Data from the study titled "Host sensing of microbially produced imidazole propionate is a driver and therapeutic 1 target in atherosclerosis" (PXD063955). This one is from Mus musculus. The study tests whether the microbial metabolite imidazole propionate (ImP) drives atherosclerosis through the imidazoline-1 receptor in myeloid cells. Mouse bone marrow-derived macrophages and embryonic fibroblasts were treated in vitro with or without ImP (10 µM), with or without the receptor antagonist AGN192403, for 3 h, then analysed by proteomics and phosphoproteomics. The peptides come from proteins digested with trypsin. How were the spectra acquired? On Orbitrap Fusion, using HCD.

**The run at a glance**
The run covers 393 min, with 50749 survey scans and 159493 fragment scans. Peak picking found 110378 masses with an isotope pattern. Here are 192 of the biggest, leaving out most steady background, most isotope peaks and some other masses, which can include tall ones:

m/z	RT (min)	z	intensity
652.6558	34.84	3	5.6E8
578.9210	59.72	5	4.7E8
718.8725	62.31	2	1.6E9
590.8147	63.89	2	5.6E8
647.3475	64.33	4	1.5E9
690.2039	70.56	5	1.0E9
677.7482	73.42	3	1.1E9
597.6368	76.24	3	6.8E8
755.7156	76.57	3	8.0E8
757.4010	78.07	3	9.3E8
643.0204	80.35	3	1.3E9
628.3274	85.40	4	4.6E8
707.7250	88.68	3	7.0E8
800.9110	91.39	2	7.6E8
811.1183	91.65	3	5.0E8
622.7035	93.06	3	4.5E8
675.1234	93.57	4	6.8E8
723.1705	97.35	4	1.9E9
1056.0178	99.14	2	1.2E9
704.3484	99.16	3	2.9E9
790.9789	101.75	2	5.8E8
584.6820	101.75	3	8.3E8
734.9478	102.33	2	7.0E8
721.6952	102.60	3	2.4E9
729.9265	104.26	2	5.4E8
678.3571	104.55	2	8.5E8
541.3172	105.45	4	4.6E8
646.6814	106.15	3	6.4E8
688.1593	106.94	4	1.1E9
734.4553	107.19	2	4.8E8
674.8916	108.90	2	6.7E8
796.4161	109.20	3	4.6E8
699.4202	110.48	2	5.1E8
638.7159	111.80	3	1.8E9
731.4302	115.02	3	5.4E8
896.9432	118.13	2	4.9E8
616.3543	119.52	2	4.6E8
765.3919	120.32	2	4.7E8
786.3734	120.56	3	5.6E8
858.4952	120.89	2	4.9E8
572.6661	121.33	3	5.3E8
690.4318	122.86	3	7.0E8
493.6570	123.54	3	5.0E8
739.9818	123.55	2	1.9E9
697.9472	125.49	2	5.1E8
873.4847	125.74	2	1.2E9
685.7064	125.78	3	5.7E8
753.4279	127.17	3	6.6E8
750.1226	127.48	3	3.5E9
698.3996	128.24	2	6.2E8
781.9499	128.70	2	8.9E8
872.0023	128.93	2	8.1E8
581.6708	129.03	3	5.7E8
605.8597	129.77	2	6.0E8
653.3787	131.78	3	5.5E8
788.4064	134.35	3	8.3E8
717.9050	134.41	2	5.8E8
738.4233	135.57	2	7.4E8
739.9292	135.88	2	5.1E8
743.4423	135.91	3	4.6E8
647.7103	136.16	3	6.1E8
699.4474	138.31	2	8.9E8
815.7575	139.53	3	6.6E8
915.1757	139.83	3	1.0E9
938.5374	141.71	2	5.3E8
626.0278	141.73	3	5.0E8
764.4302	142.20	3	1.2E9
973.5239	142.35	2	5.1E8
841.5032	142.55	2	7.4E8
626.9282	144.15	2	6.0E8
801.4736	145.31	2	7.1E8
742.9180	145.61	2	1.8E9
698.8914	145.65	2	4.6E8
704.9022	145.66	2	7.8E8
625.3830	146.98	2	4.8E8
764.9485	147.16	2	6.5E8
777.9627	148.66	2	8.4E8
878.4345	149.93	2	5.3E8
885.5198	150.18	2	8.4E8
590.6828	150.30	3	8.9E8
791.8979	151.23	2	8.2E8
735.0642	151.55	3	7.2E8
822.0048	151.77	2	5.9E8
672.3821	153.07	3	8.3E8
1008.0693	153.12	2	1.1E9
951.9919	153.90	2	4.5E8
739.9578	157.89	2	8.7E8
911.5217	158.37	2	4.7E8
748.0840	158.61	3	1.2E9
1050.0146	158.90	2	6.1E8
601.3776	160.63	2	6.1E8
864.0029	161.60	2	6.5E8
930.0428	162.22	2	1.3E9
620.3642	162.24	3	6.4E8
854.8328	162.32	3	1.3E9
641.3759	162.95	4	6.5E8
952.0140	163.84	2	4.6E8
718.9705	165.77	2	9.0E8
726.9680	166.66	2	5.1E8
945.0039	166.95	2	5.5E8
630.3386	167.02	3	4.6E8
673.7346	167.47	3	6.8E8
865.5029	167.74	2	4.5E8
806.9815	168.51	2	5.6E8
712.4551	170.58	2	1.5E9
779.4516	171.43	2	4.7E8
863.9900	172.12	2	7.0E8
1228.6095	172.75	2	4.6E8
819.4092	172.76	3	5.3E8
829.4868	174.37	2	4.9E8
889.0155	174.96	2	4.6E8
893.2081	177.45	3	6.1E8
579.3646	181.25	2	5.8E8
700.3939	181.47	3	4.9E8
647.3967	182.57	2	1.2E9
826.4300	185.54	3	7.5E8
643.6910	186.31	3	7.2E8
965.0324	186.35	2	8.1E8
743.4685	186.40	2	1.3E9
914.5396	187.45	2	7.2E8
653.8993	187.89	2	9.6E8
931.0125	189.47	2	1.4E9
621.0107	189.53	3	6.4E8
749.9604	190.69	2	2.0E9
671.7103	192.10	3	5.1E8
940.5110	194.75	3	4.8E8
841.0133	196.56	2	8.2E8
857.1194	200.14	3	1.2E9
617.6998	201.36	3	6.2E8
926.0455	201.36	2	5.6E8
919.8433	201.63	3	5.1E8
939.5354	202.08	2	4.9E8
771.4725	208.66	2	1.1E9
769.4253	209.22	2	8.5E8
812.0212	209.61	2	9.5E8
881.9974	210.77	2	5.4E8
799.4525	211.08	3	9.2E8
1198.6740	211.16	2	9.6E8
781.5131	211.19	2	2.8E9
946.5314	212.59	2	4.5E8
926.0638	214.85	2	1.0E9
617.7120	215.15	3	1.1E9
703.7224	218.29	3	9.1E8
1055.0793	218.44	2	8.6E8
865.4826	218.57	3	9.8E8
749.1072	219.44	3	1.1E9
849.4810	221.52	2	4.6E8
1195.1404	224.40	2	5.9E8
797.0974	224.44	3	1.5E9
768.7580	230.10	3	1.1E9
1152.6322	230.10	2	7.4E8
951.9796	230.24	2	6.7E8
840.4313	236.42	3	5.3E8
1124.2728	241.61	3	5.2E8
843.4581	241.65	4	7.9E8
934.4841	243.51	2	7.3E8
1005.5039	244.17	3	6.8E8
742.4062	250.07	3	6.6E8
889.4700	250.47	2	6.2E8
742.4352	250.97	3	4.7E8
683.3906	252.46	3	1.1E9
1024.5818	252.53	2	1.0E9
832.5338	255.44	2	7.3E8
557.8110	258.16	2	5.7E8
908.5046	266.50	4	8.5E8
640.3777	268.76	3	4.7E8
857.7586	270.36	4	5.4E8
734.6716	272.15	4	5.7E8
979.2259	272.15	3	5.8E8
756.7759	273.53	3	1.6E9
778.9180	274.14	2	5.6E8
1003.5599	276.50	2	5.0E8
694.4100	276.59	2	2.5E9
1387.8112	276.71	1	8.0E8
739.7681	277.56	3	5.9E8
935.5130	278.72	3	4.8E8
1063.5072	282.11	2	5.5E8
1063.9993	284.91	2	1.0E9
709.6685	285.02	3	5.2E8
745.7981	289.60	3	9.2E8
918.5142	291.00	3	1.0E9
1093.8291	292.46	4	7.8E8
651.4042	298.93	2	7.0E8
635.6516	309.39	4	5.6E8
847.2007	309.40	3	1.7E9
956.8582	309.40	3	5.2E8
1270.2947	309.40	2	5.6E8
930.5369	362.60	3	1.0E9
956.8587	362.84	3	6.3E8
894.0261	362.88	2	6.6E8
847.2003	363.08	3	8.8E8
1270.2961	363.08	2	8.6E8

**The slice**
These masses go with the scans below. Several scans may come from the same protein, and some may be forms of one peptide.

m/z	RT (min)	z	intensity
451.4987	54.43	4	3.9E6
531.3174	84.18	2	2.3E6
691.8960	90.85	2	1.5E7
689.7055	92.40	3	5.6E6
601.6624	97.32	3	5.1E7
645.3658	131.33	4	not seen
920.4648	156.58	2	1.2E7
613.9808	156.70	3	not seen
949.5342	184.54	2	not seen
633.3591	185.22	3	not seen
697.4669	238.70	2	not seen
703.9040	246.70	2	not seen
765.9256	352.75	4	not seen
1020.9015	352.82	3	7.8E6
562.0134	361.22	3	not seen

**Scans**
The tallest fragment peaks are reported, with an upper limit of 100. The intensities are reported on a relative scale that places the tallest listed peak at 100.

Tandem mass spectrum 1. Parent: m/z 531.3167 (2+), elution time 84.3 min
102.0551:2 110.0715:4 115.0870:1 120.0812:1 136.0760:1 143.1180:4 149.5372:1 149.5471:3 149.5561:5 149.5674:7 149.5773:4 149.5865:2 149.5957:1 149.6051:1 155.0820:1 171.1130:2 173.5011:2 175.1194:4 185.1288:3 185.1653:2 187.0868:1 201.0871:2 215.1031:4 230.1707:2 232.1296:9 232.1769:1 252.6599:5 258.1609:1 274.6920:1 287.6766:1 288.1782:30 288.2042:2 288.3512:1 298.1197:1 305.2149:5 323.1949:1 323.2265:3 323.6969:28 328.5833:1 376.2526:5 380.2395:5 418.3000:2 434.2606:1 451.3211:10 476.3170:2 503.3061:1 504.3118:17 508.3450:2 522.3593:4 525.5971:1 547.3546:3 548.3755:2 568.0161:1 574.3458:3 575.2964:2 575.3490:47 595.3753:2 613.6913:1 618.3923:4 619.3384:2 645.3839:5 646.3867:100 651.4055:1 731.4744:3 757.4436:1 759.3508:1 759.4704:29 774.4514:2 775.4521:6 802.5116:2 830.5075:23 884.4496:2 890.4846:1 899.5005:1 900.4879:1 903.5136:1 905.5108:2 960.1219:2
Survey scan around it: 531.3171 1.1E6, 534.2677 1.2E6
Proposed peptide: [TMTpro]-AQAALAVN (99%)
Identified fragments:
143.12  internal AV-CO
171.11  internal AV
185.13  internal AL
215.10  y(2)-NH3
232.13  y(2)
305.21  intact tag
376.25  b(1)
476.32  a(2)
504.31  b(2)
547.35  a(3)
575.35  b(3)
618.39  a(4)
646.39  b(4)
731.47  a(5)
759.47  b(5)
802.51  a(6)
830.51  b(6)

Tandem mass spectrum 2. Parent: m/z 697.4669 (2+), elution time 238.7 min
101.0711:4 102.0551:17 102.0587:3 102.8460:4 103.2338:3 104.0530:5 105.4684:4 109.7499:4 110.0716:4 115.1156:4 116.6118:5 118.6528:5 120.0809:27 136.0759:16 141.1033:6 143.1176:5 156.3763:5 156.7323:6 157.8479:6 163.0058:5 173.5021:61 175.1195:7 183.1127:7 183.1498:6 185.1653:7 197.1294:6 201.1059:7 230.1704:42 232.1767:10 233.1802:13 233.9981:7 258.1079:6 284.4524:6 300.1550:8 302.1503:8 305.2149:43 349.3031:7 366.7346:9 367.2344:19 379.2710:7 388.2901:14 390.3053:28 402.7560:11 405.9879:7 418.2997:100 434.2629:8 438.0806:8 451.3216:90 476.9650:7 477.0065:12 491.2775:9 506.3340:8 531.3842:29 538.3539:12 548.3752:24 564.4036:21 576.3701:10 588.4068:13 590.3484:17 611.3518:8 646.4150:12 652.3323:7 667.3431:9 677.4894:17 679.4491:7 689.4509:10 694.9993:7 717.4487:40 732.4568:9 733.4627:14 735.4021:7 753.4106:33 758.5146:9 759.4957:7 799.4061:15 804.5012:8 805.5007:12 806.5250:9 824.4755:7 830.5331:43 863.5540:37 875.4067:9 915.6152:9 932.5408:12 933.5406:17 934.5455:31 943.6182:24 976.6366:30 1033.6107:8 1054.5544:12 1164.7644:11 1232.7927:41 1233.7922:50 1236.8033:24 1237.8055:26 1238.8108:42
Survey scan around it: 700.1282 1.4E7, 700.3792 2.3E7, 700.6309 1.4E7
Proposed peptide: [TMTpro]-IIGELLK[TMTpro] (65%); or [TMTpro]-LLGELLK[TMTpro] (35%)
I/L variants: identical fragment masses.
Identified fragments (top candidate):
102.06  E immonium
300.16  internal IGE
305.21  intact tag
390.31  a(1)
418.30  b(1)
451.32  y(1)
531.38  b(2)
564.40  y(2)
588.41  b(3)
677.49  y(3)
689.45  a(4)
717.45  b(4)
830.53  b(5)
863.55  y(5)
943.62  b(6)
976.64  y(6)

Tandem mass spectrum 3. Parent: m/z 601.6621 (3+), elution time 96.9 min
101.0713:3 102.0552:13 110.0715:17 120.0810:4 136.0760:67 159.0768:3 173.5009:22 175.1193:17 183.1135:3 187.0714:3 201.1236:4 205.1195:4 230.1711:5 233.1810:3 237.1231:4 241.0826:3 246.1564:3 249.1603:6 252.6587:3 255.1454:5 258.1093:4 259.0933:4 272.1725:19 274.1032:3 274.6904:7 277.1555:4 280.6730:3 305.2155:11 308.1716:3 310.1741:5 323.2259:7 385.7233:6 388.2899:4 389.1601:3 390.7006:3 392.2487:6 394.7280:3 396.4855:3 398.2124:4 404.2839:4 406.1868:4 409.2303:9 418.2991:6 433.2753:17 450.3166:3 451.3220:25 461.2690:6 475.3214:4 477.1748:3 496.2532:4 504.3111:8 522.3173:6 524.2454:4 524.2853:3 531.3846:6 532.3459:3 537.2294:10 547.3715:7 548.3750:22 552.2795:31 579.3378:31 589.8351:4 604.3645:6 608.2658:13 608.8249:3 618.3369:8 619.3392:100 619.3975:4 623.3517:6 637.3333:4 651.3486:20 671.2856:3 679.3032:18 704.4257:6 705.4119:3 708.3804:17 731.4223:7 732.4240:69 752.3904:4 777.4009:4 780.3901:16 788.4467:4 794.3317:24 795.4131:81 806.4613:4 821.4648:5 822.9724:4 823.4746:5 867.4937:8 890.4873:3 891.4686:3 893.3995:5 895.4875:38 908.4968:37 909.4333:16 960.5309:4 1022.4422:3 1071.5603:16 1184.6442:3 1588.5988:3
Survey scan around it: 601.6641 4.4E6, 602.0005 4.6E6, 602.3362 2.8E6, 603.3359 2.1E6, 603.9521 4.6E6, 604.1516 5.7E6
Proposed peptide: [TMTpro]-QADLYISEGLHPR (99%)
Identified fragments:
101.07  Q immonium
102.06  E immonium
110.07  H immonium
136.08  Y immonium
159.08  internal AD-CO
175.12  y(1)
183.11  internal IS-H2O
187.07  internal AD
201.12  internal IS
205.12  y(3)(2+)
249.16  internal LY-CO
255.15  y(2)-NH3
272.17  y(2)
274.10  internal SEG
277.16  internal LY
305.22  intact tag
308.17  internal GLH
398.21  y(7)(2+)
409.23  y(3)
433.28  b(1)
504.31  b(2)
522.32  y(4)
579.34  y(5)
619.34  b(3)
704.43  a(4)
708.38  y(6)
732.42  b(4)
777.40  y(7)-H2O
795.41  y(7)
867.49  a(5)
890.49  y(8)-H2O
891.47  y(8)-NH3
895.49  b(5)
908.50  y(8)
1071.56  y(9)
1184.64  y(10)

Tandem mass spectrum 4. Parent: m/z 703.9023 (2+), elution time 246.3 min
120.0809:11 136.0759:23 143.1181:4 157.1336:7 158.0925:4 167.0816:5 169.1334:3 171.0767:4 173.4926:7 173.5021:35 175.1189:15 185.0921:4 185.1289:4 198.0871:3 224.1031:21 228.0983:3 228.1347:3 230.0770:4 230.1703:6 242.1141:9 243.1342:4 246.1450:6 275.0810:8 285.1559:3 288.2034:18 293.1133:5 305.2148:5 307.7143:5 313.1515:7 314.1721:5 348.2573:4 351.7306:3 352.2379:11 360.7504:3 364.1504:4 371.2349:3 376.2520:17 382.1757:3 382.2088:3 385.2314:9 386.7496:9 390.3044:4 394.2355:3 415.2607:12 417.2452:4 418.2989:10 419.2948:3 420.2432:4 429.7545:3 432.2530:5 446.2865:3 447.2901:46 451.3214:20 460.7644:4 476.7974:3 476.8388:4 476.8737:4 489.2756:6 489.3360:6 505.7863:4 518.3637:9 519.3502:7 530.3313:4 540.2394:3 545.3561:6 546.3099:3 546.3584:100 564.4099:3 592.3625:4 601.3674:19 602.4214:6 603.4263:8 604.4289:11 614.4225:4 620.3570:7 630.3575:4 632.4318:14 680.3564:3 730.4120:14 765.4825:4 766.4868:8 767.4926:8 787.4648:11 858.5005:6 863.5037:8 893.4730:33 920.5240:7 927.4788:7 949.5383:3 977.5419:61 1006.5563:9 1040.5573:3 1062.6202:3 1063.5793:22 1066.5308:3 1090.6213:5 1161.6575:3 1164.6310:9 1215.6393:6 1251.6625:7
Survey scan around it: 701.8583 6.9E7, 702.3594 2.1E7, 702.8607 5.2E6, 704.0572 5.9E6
Proposed peptide: [TMTpro]-LTLAC[Carbamidomethyl]GGIALN (99%)
Identified fragments:
228.13  y(2)-H2O
246.15  y(2)
305.21  intact tag
390.30  a(1)
418.30  b(1)
519.35  b(2)
604.43  a(3)
614.42  b(3)-H2O
632.43  b(3)
863.50  b(5)
920.52  b(6)
977.54  b(7)
1090.62  b(8)
1161.66  b(9)

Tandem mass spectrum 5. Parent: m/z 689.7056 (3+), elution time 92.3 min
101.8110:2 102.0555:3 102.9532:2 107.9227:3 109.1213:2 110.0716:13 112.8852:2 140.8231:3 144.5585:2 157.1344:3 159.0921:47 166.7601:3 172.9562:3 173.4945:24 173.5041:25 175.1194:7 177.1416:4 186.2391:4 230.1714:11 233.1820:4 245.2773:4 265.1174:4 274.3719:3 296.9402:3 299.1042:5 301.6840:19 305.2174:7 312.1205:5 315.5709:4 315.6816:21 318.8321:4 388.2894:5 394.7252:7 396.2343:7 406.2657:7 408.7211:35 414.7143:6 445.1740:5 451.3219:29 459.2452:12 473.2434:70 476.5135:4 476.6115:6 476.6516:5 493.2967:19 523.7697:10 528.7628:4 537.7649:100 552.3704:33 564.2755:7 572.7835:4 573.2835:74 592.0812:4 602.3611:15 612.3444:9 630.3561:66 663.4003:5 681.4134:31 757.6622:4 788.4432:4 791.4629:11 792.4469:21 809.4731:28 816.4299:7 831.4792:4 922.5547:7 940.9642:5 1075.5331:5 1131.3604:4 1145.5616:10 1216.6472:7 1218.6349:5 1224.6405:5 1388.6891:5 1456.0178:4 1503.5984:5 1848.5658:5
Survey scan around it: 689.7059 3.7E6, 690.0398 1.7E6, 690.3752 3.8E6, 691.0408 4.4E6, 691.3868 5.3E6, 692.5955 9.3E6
Proposed peptide: [TMTpro]-TSHWEEAIQETK[TMTpro] (99%)
Identified fragments:
102.06  E immonium
110.07  H immonium
159.09  W immonium
305.22  intact tag
315.68  b(3)(2+)
396.23  y(4)-H2O(2+)
406.27  b(1)
408.72  b(4)(2+)
445.17  internal WEE
451.32  y(1)
473.24  b(5)(2+)
493.30  b(2)
528.76  b(6)-H2O(2+)
537.76  b(6)(2+)
552.37  y(2)
564.28  b(7)-H2O(2+)
573.28  b(7)(2+)
602.36  a(3)
612.34  b(3)-H2O
630.36  b(3)
663.40  y(3)-H2O
681.41  y(3)
788.44  a(4)
791.46  y(4)-H2O
792.45  y(4)-NH3
809.47  y(4)
816.43  b(4)
922.55  y(5)
1145.56  b(7)

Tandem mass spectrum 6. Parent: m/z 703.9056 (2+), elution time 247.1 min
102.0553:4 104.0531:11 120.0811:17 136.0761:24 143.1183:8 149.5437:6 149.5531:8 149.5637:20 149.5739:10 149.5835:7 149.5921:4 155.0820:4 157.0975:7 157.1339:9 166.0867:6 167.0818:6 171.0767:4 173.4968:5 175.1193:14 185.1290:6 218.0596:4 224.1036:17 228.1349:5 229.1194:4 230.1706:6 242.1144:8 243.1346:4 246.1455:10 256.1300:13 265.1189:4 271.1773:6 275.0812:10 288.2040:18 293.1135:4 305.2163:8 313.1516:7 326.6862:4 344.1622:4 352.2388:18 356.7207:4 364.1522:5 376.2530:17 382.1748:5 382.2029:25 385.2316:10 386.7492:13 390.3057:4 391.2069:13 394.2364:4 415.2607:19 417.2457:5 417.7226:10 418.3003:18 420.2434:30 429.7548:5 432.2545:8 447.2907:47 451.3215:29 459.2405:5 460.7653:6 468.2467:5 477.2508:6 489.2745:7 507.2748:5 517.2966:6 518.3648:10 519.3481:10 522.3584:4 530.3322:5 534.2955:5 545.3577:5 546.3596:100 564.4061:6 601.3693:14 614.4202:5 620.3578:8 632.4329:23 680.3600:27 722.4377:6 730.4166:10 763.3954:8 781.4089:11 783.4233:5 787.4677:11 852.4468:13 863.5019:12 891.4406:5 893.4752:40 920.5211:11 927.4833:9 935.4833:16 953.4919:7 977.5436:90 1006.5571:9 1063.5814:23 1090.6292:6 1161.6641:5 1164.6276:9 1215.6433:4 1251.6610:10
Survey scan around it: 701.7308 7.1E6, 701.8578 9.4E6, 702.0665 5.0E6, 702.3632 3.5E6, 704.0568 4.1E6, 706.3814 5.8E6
The same precursor as scan 4. The peaks in common include that scan's b(2), b(3), b(5), b(6), b(7), b(8), b(9) and y(2).
Proposed peptide: [TMTpro]-LTLAC[Carbamidomethyl]GGIALN (99%)
Identified fragments:
228.13  y(2)-H2O
229.12  y(2)-NH3
246.15  y(2)
305.22  intact tag
390.31  a(1)
418.30  b(1)
519.35  b(2)
614.42  b(3)-H2O
632.43  b(3)
863.50  b(5)
920.52  b(6)
977.54  b(7)
1090.63  b(8)
1161.66  b(9)

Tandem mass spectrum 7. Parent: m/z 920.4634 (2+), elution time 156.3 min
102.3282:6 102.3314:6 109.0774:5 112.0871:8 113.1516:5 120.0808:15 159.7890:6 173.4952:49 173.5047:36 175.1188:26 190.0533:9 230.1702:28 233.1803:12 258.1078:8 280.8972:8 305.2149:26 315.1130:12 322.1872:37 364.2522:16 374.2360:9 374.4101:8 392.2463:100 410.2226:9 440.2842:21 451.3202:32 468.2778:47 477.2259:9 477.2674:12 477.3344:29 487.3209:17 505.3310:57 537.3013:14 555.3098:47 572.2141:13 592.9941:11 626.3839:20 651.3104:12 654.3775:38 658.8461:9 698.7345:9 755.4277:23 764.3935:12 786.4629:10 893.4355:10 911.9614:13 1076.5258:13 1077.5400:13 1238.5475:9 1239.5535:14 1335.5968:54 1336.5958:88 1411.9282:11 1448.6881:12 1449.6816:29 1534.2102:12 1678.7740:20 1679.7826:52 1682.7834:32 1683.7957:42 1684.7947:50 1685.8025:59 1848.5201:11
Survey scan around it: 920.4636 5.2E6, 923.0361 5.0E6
Proposed peptide: [TMTpro]-SLPGC[Carbamidomethyl]QEIAEEFR (99%)
Identified fragments:
112.09  R-NH3 immonium
120.08  F immonium
175.12  y(1)
305.21  intact tag
315.11  internal PGC[Carbamidomethyl]
322.19  y(2)
364.25  a(1)
392.25  b(1)
477.33  a(2)
487.32  b(2)-H2O
505.33  b(2)
572.21  internal PGC[Carbamidomethyl]QE
651.31  y(5)
764.39  y(6)
893.44  y(7)
1238.55  y(10)
1335.60  y(11)
1336.60  y(11) iso1
1448.69  y(12)

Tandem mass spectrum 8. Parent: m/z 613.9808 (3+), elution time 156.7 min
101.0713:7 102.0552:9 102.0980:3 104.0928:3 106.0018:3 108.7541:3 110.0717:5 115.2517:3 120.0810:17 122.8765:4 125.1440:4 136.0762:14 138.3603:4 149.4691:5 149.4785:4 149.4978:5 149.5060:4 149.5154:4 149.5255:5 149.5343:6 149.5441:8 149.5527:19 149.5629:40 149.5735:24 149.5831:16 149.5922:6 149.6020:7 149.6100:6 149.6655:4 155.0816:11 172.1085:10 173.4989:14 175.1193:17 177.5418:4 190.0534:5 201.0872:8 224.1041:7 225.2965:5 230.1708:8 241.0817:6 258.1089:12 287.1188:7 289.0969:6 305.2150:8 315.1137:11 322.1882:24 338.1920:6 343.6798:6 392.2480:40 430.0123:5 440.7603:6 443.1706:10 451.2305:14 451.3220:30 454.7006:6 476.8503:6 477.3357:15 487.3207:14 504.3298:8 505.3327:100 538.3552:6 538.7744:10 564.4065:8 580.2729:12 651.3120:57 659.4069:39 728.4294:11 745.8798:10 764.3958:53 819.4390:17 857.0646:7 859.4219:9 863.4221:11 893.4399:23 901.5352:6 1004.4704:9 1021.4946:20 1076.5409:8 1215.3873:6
The same neutral mass as scan 7, at another charge and at about the same time. The peaks in common include scan 7's b(1), b(2), y(1), y(2), y(5), y(6) and y(7).
Proposed peptide: [TMTpro]-SLPGC[Carbamidomethyl]QEIAEEFR (99%)
Identified fragments:
101.07  Q immonium
102.06  E immonium
120.08  F immonium
155.08  internal PG
175.12  y(1)
201.09  internal AE
258.11  internal QE
289.10  internal C[Carbamidomethyl]Q
305.22  intact tag
315.11  internal PGC[Carbamidomethyl]
322.19  y(2)
392.25  b(1)
443.17  internal PGC[Carbamidomethyl]Q
451.23  y(3)
477.34  a(2)
487.32  b(2)-H2O
505.33  b(2)
580.27  y(4)
651.31  y(5)
659.41  b(4)
764.40  y(6)
819.44  b(5)
893.44  y(7)
1004.47  y(8)-NH3
1021.49  y(8)
1076.54  b(7)

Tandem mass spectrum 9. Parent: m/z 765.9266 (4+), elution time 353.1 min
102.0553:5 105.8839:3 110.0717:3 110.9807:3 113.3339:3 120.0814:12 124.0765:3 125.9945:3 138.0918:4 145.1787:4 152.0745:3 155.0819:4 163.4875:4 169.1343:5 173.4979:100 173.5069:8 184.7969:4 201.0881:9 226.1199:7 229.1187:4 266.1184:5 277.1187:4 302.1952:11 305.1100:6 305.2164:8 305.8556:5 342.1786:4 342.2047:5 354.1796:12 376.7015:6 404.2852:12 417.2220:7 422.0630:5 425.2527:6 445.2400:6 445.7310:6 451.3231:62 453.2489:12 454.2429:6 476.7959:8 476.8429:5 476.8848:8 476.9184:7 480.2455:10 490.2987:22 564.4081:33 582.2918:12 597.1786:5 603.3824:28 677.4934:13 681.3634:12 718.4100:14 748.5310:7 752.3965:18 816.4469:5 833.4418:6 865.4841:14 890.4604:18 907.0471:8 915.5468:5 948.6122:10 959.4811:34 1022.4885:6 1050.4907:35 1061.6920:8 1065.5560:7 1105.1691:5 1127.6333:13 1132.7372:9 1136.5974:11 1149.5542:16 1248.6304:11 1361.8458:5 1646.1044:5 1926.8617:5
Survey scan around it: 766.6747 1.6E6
Proposed peptide: [TMTpro]-NAIDDGC[Carbamidomethyl]VVPGAGAVEVALAEALIK[TMTpro] (99%)
Identified fragments:
102.06  E immonium
226.12  internal PGA
305.22  intact tag
354.18  internal PGAGA
451.32  y(1)
453.25  internal PGAGAV
490.30  b(2)
564.41  y(2)
603.38  b(3)
677.49  y(3)
718.41  b(4)
748.53  y(4)
833.44  b(5)
890.46  b(6)
907.05  y(16)(2+)
948.61  y(6)
1050.49  b(7)
1061.69  y(7)
1132.74  y(8)
1149.55  b(8)
1248.63  b(9)

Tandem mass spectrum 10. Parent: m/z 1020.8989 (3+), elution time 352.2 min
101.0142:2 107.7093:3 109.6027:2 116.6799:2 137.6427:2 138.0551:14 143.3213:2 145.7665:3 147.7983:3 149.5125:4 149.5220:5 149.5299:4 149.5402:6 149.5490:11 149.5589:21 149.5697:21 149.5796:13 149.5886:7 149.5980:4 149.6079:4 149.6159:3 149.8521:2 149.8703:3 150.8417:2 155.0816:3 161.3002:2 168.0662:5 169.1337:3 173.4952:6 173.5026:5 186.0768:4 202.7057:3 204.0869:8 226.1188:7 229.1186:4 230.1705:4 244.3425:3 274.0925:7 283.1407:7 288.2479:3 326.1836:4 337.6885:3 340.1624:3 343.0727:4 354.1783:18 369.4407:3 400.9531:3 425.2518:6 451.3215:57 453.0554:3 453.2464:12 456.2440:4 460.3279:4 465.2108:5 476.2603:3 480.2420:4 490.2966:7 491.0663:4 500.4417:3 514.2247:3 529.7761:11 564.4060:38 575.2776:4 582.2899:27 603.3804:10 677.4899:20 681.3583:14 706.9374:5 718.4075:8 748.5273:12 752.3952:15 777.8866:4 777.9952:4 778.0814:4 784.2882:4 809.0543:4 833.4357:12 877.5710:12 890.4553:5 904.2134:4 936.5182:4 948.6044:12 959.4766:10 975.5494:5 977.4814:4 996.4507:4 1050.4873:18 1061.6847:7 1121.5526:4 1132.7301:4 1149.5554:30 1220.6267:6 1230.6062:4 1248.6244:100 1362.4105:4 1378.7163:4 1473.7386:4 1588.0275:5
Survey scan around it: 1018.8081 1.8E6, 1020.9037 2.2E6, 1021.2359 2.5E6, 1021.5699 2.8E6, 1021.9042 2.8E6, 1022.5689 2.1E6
The same neutral mass as scan 9, in a different charge state. Recurring here: scan 9's b(9), y(1), y(2), y(3), y(4), y(6), y(7) and y(8).
Proposed peptide: [TMTpro]-NAIDDGC[Carbamidomethyl]VVPGAGAVEVALAEALIK[TMTpro] (99%)
Identified fragments:
155.08  internal PG
226.12  internal PGA
229.12  internal ID
283.14  internal PGAG
354.18  internal PGAGA
451.32  y(1)
453.25  internal PGAGAV
490.30  b(2)
564.41  y(2)
603.38  b(3)
677.49  y(3)
718.41  b(4)
748.53  y(4)
833.44  b(5)
877.57  y(5)
890.46  b(6)
948.60  y(6)
1050.49  b(7)
1061.68  y(7)
1132.73  y(8)
1149.56  b(8)
1220.63  a(9)
1230.61  b(9)-H2O
1248.62  b(9)
1473.74  b(12)

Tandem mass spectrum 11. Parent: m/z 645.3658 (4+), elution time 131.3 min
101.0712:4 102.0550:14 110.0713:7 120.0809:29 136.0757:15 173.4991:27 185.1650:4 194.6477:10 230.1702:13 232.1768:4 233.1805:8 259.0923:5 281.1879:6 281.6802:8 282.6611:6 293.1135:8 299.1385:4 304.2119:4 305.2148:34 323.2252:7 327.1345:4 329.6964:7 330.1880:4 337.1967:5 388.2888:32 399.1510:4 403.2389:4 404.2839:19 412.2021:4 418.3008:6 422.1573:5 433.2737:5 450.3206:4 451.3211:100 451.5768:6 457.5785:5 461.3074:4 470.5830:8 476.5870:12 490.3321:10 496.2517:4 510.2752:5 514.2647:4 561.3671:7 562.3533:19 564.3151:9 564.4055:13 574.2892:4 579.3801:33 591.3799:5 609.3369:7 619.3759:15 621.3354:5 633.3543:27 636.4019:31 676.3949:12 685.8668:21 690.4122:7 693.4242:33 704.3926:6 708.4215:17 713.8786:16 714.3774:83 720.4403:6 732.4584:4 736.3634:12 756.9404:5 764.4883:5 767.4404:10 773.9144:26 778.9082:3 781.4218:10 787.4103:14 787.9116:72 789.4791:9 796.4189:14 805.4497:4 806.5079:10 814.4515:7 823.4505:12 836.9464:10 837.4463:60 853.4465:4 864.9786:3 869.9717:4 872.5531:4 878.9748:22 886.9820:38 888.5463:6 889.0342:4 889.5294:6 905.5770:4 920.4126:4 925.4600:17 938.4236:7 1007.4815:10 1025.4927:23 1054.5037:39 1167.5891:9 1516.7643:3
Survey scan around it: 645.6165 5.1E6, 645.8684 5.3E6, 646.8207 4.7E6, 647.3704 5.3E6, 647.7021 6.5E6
Proposed peptide: [TMTpro]-VC[Carbamidomethyl]GDSDK[TMTpro]GFVVINQK[TMTpro] (99%)
Identified fragments:
101.07  Q immonium
120.08  F immonium
281.68  y(2)-NH3(2+)
305.21  intact tag
404.28  b(1)
451.32  y(1)
490.33  internal K[TMTpro]G
561.37  y(2)-H2O
562.35  y(2)-NH3
564.32  b(2)
579.38  y(2)
621.34  b(3)
676.39  y(3)-NH3
685.87  b(7)(2+)
693.42  y(3)
714.38  b(8)(2+)
736.36  b(4)
778.91  b(9)-H2O(2+)
787.91  b(9)(2+)
789.48  y(4)-NH3
806.51  y(4)
837.45  b(10)(2+)
886.98  b(11)(2+)
888.55  y(5)-NH3
905.58  y(5)
920.41  b(6)-H2O
938.42  b(6)

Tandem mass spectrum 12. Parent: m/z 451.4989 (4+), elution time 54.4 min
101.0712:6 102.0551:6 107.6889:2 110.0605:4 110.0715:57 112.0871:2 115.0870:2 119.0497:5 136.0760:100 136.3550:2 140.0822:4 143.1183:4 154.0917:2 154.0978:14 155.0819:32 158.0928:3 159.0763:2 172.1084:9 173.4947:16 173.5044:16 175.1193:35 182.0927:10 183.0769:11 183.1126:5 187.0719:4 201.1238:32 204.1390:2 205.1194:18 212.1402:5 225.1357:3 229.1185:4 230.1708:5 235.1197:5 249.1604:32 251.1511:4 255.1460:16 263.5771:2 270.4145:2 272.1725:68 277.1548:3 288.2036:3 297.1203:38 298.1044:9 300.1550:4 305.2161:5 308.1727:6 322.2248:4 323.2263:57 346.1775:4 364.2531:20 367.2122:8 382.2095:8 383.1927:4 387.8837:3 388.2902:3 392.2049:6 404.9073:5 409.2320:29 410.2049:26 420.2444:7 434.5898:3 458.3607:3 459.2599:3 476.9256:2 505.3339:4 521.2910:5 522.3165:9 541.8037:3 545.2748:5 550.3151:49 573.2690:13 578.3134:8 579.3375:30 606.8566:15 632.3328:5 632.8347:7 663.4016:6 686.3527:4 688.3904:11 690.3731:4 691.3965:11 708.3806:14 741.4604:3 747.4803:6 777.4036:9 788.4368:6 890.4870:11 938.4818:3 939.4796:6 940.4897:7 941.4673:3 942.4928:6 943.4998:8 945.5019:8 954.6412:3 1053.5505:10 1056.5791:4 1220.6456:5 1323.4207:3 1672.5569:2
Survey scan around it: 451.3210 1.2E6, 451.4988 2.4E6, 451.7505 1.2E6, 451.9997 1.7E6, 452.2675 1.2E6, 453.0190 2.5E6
The same neutral mass as scan 3, at another charge, but 43 min earlier. Recurring here: scan 3's y(1), y(2), y(3), y(3)(2+), y(4), y(5) and y(6).
Proposed peptide: [TMTpro]-QADLYISEGLHPR (99%)
Identified fragments:
101.07  Q immonium
102.06  E immonium
110.07  H immonium
112.09  R-NH3 immonium
136.08  Y immonium
158.09  y(1)-NH3
175.12  y(1)
205.12  y(3)(2+)
255.15  y(2)-NH3
272.17  y(2)
300.16  internal ADL
305.22  intact tag
308.17  internal GLH
346.18  y(6)-NH3(2+)
392.20  y(3)-NH3
409.23  y(3)
522.32  y(4)
579.34  y(5)
690.37  y(6)-H2O
708.38  y(6)
777.40  y(7)-H2O
890.49  y(8)-H2O
1053.55  y(9)-H2O

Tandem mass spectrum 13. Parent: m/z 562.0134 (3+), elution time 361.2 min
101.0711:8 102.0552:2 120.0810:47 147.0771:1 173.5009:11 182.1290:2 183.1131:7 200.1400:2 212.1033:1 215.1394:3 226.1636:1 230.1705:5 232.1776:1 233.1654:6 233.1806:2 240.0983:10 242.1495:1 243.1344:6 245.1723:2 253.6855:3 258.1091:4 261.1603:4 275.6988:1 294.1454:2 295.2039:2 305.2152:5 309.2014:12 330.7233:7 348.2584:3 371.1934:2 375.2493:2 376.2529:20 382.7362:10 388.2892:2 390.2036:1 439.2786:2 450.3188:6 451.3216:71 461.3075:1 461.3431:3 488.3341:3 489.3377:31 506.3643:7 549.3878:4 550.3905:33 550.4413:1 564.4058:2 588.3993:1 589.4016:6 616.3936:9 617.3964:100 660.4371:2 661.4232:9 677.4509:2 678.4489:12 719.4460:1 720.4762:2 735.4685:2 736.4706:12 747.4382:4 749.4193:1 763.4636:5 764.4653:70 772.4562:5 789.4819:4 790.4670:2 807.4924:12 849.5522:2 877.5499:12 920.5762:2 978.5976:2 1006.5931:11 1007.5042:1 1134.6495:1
Proposed peptide: [TMTpro]-ALQFLEQVK[TMTpro] (99%)
Identified fragments:
101.07  Q immonium
102.06  E immonium
120.08  F immonium
215.14  internal LE-CO
226.16  y(1)(2+)
233.17  internal FL-CO
240.10  internal EQ-H2O
242.15  internal LQ
243.13  internal LE
258.11  internal EQ
261.16  internal FL
275.70  y(2)(2+)
305.22  intact tag
348.26  a(1)
371.19  internal LEQ
376.25  b(1)
390.20  internal FLE
451.32  y(1)
461.34  a(2)
489.34  b(2)
550.39  y(2)
589.40  a(3)
617.40  b(3)
660.44  y(3)-H2O
661.42  y(3)-NH3
678.45  y(3)
736.47  a(4)
747.44  b(4)-NH3
764.47  b(4)
789.48  y(4)-H2O
790.47  y(4)-NH3
807.49  y(4)
849.55  a(5)
877.55  b(5)
920.58  y(5)
978.60  a(6)
1006.59  b(6)
1134.65  b(7)

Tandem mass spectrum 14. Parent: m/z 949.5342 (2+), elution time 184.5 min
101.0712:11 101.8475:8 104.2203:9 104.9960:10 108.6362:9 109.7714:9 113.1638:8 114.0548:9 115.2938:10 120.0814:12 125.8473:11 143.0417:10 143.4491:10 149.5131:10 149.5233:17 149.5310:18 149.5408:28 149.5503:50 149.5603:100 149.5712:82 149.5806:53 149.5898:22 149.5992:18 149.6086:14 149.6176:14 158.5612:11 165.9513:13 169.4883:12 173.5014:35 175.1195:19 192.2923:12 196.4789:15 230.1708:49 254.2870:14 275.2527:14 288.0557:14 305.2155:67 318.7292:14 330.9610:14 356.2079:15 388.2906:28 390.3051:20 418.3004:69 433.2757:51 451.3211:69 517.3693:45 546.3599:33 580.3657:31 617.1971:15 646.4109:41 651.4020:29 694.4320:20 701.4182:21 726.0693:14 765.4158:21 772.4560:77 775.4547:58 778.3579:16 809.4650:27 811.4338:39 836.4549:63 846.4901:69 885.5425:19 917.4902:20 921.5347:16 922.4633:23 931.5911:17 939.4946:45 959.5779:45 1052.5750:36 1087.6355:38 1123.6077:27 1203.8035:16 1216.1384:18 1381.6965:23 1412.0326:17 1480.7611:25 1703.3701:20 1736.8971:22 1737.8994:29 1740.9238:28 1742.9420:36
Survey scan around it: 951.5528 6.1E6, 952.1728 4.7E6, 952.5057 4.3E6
Proposed peptide: [TMTpro]-LVEEAIQC[Carbamidomethyl]AEK[TMTpro] (99%)
Identified fragments:
101.07  Q immonium
305.22  intact tag
390.31  a(1)
418.30  b(1)
451.32  y(1)
517.37  b(2)
580.37  y(2)
646.41  b(3)
651.40  y(3)
775.45  b(4)
811.43  y(4)
846.49  b(5)
922.46  y(5)-NH3
939.49  y(5)
959.58  b(6)
1052.58  y(6)
1087.64  b(7)
1123.61  y(7)
1381.70  y(9)
1480.76  y(10)

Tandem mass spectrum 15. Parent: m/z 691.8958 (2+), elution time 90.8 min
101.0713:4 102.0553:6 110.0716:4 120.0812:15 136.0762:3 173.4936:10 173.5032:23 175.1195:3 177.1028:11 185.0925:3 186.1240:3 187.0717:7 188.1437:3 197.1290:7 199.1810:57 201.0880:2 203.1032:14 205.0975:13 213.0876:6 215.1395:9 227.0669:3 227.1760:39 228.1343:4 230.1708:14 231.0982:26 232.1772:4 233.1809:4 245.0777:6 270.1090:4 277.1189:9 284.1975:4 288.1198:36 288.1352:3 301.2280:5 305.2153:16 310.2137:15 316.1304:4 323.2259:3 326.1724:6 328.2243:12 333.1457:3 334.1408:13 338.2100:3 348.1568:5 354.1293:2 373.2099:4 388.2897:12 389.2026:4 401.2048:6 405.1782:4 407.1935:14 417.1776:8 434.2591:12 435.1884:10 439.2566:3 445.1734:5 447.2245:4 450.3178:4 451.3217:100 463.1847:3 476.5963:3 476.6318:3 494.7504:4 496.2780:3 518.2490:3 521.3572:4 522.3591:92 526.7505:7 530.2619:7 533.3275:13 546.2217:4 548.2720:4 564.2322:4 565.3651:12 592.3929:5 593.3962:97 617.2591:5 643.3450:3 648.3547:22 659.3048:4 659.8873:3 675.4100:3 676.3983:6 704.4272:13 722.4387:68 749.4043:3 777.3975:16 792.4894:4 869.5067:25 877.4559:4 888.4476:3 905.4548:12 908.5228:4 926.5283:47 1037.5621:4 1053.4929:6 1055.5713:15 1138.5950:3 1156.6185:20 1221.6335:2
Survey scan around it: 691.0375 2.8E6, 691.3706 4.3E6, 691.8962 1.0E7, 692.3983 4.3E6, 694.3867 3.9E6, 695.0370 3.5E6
Proposed peptide: IITEGFEAAK[TMTpro] (99%)
Identified fragments:
102.06  E immonium
120.08  F immonium
177.10  internal GF-CO
187.07  internal EG
197.13  internal IT-H2O
199.18  a(2)
201.09  internal EA
203.10  internal TE-CO
205.10  internal GF
213.09  internal TE-H2O
215.14  internal IT
227.18  b(2)
231.10  internal TE
270.11  internal TEG-H2O
277.12  internal FE
288.12  internal TEG
305.22  intact tag
310.21  b(3)-H2O
316.13  internal EGF-H2O
328.22  b(3)
334.14  internal EGF
348.16  internal FEA
401.20  internal ITEG
405.18  internal GFEA
435.19  internal TEGF
439.26  b(4)-H2O
451.32  y(1)
463.18  internal EGFE
496.28  b(5)-H2O
522.36  y(2)
593.40  y(3)
643.35  b(6)-H2O
704.43  y(4)-H2O
722.44  y(4)
869.51  y(5)
908.52  y(6)-H2O
926.53  y(6)
1037.56  y(7)-H2O
1055.57  y(7)
1156.62  y(8)

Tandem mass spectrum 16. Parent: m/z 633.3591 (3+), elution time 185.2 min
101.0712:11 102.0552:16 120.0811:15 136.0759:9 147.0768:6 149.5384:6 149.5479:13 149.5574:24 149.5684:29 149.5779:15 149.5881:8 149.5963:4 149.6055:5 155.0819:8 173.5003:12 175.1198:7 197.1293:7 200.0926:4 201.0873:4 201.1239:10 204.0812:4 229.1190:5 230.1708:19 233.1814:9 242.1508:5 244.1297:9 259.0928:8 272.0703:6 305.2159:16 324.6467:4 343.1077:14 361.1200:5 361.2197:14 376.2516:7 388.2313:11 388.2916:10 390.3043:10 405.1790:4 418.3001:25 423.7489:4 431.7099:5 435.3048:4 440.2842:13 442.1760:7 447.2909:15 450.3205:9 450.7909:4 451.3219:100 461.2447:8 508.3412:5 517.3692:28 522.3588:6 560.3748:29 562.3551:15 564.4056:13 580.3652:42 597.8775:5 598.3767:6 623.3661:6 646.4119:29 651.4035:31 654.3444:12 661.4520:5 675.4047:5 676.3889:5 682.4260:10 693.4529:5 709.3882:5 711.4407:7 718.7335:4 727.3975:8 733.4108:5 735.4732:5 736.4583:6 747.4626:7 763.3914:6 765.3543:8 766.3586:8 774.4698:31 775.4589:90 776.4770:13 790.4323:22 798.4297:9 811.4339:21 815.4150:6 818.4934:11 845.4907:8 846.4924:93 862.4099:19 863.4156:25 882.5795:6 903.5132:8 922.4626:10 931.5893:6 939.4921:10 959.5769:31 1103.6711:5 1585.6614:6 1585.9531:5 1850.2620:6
The same neutral mass as scan 14, at another charge. The peaks in common include that scan's b(4), b(5), b(6), y(1), y(2), y(3), y(4) and y(5).
Proposed peptide: [TMTpro]-LVEEAIQC[Carbamidomethyl]AEK[TMTpro] (99%)
Identified fragments:
101.07  Q immonium
102.06  E immonium
201.09  internal EA
201.12  internal VE-CO
229.12  internal VE
242.15  internal IQ
259.09  internal EE
305.22  intact tag
343.11  internal C[Carbamidomethyl]AE-H2O
361.12  internal C[Carbamidomethyl]AE
390.30  a(1)
418.30  b(1)
451.32  y(1)
461.24  y(5)-H2O(2+)
517.37  b(2)
562.36  y(2)-H2O
580.37  y(2)
646.41  b(3)
651.40  y(3)
747.46  a(4)
775.46  b(4)
811.43  y(4)
818.49  a(5)
846.49  b(5)
922.46  y(5)-NH3
939.49  y(5)
959.58  b(6)

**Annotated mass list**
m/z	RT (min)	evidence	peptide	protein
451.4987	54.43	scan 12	[TMTpro]-QADLYISEGLHPR	Cct6a (or a close relative)
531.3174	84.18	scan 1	[TMTpro]-AQAALAVN	Cct6a
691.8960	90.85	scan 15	IITEGFEAAK[TMTpro]	Cct6a
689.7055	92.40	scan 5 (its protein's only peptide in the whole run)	[TMTpro]-TSHWEEAIQETK[TMTpro]	Nanp (rests on one peptide)
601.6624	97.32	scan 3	[TMTpro]-QADLYISEGLHPR	Cct6a (or a close relative)
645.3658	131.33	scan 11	[TMTpro]-VC[Carbamidomethyl]GDSDK[TMTpro]GFVVINQK[TMTpro]	Cct6a
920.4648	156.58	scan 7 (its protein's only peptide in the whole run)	[TMTpro]-SLPGC[Carbamidomethyl]QEIAEEFR	Phc2 (rests on one peptide)
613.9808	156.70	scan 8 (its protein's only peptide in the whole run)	[TMTpro]-SLPGC[Carbamidomethyl]QEIAEEFR	Phc2 (rests on one peptide)
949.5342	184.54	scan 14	[TMTpro]-LVEEAIQC[Carbamidomethyl]AEK[TMTpro]	Echs1
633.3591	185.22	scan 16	[TMTpro]-LVEEAIQC[Carbamidomethyl]AEK[TMTpro]	Echs1
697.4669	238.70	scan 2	[TMTpro]-IIGELLK[TMTpro] (I or L uncertain)	Cct6a (or a close relative)
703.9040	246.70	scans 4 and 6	[TMTpro]-LTLAC[Carbamidomethyl]GGIALN	Cct6a
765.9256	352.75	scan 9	[TMTpro]-NAIDDGC[Carbamidomethyl]VVPGAGAVEVALAEALIK[TMTpro]	Cct6a
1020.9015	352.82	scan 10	[TMTpro]-NAIDDGC[Carbamidomethyl]VVPGAGAVEVALAEALIK[TMTpro]	Cct6a
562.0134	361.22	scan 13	[TMTpro]-ALQFLEQVK[TMTpro]	Cct6a

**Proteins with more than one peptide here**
- Scans 1, 2, 3, 4, 6, 9, 10, 11, 12, 13 and 15: 8 peptides of T-complex protein 1 subunit zeta (Cct6a, P80317). These scans cover residues 16-23, 98-127, 130-138, 281-295, 324-334 and 400-424 of its 531 residues. 2 of the peptides could also come from a close relative.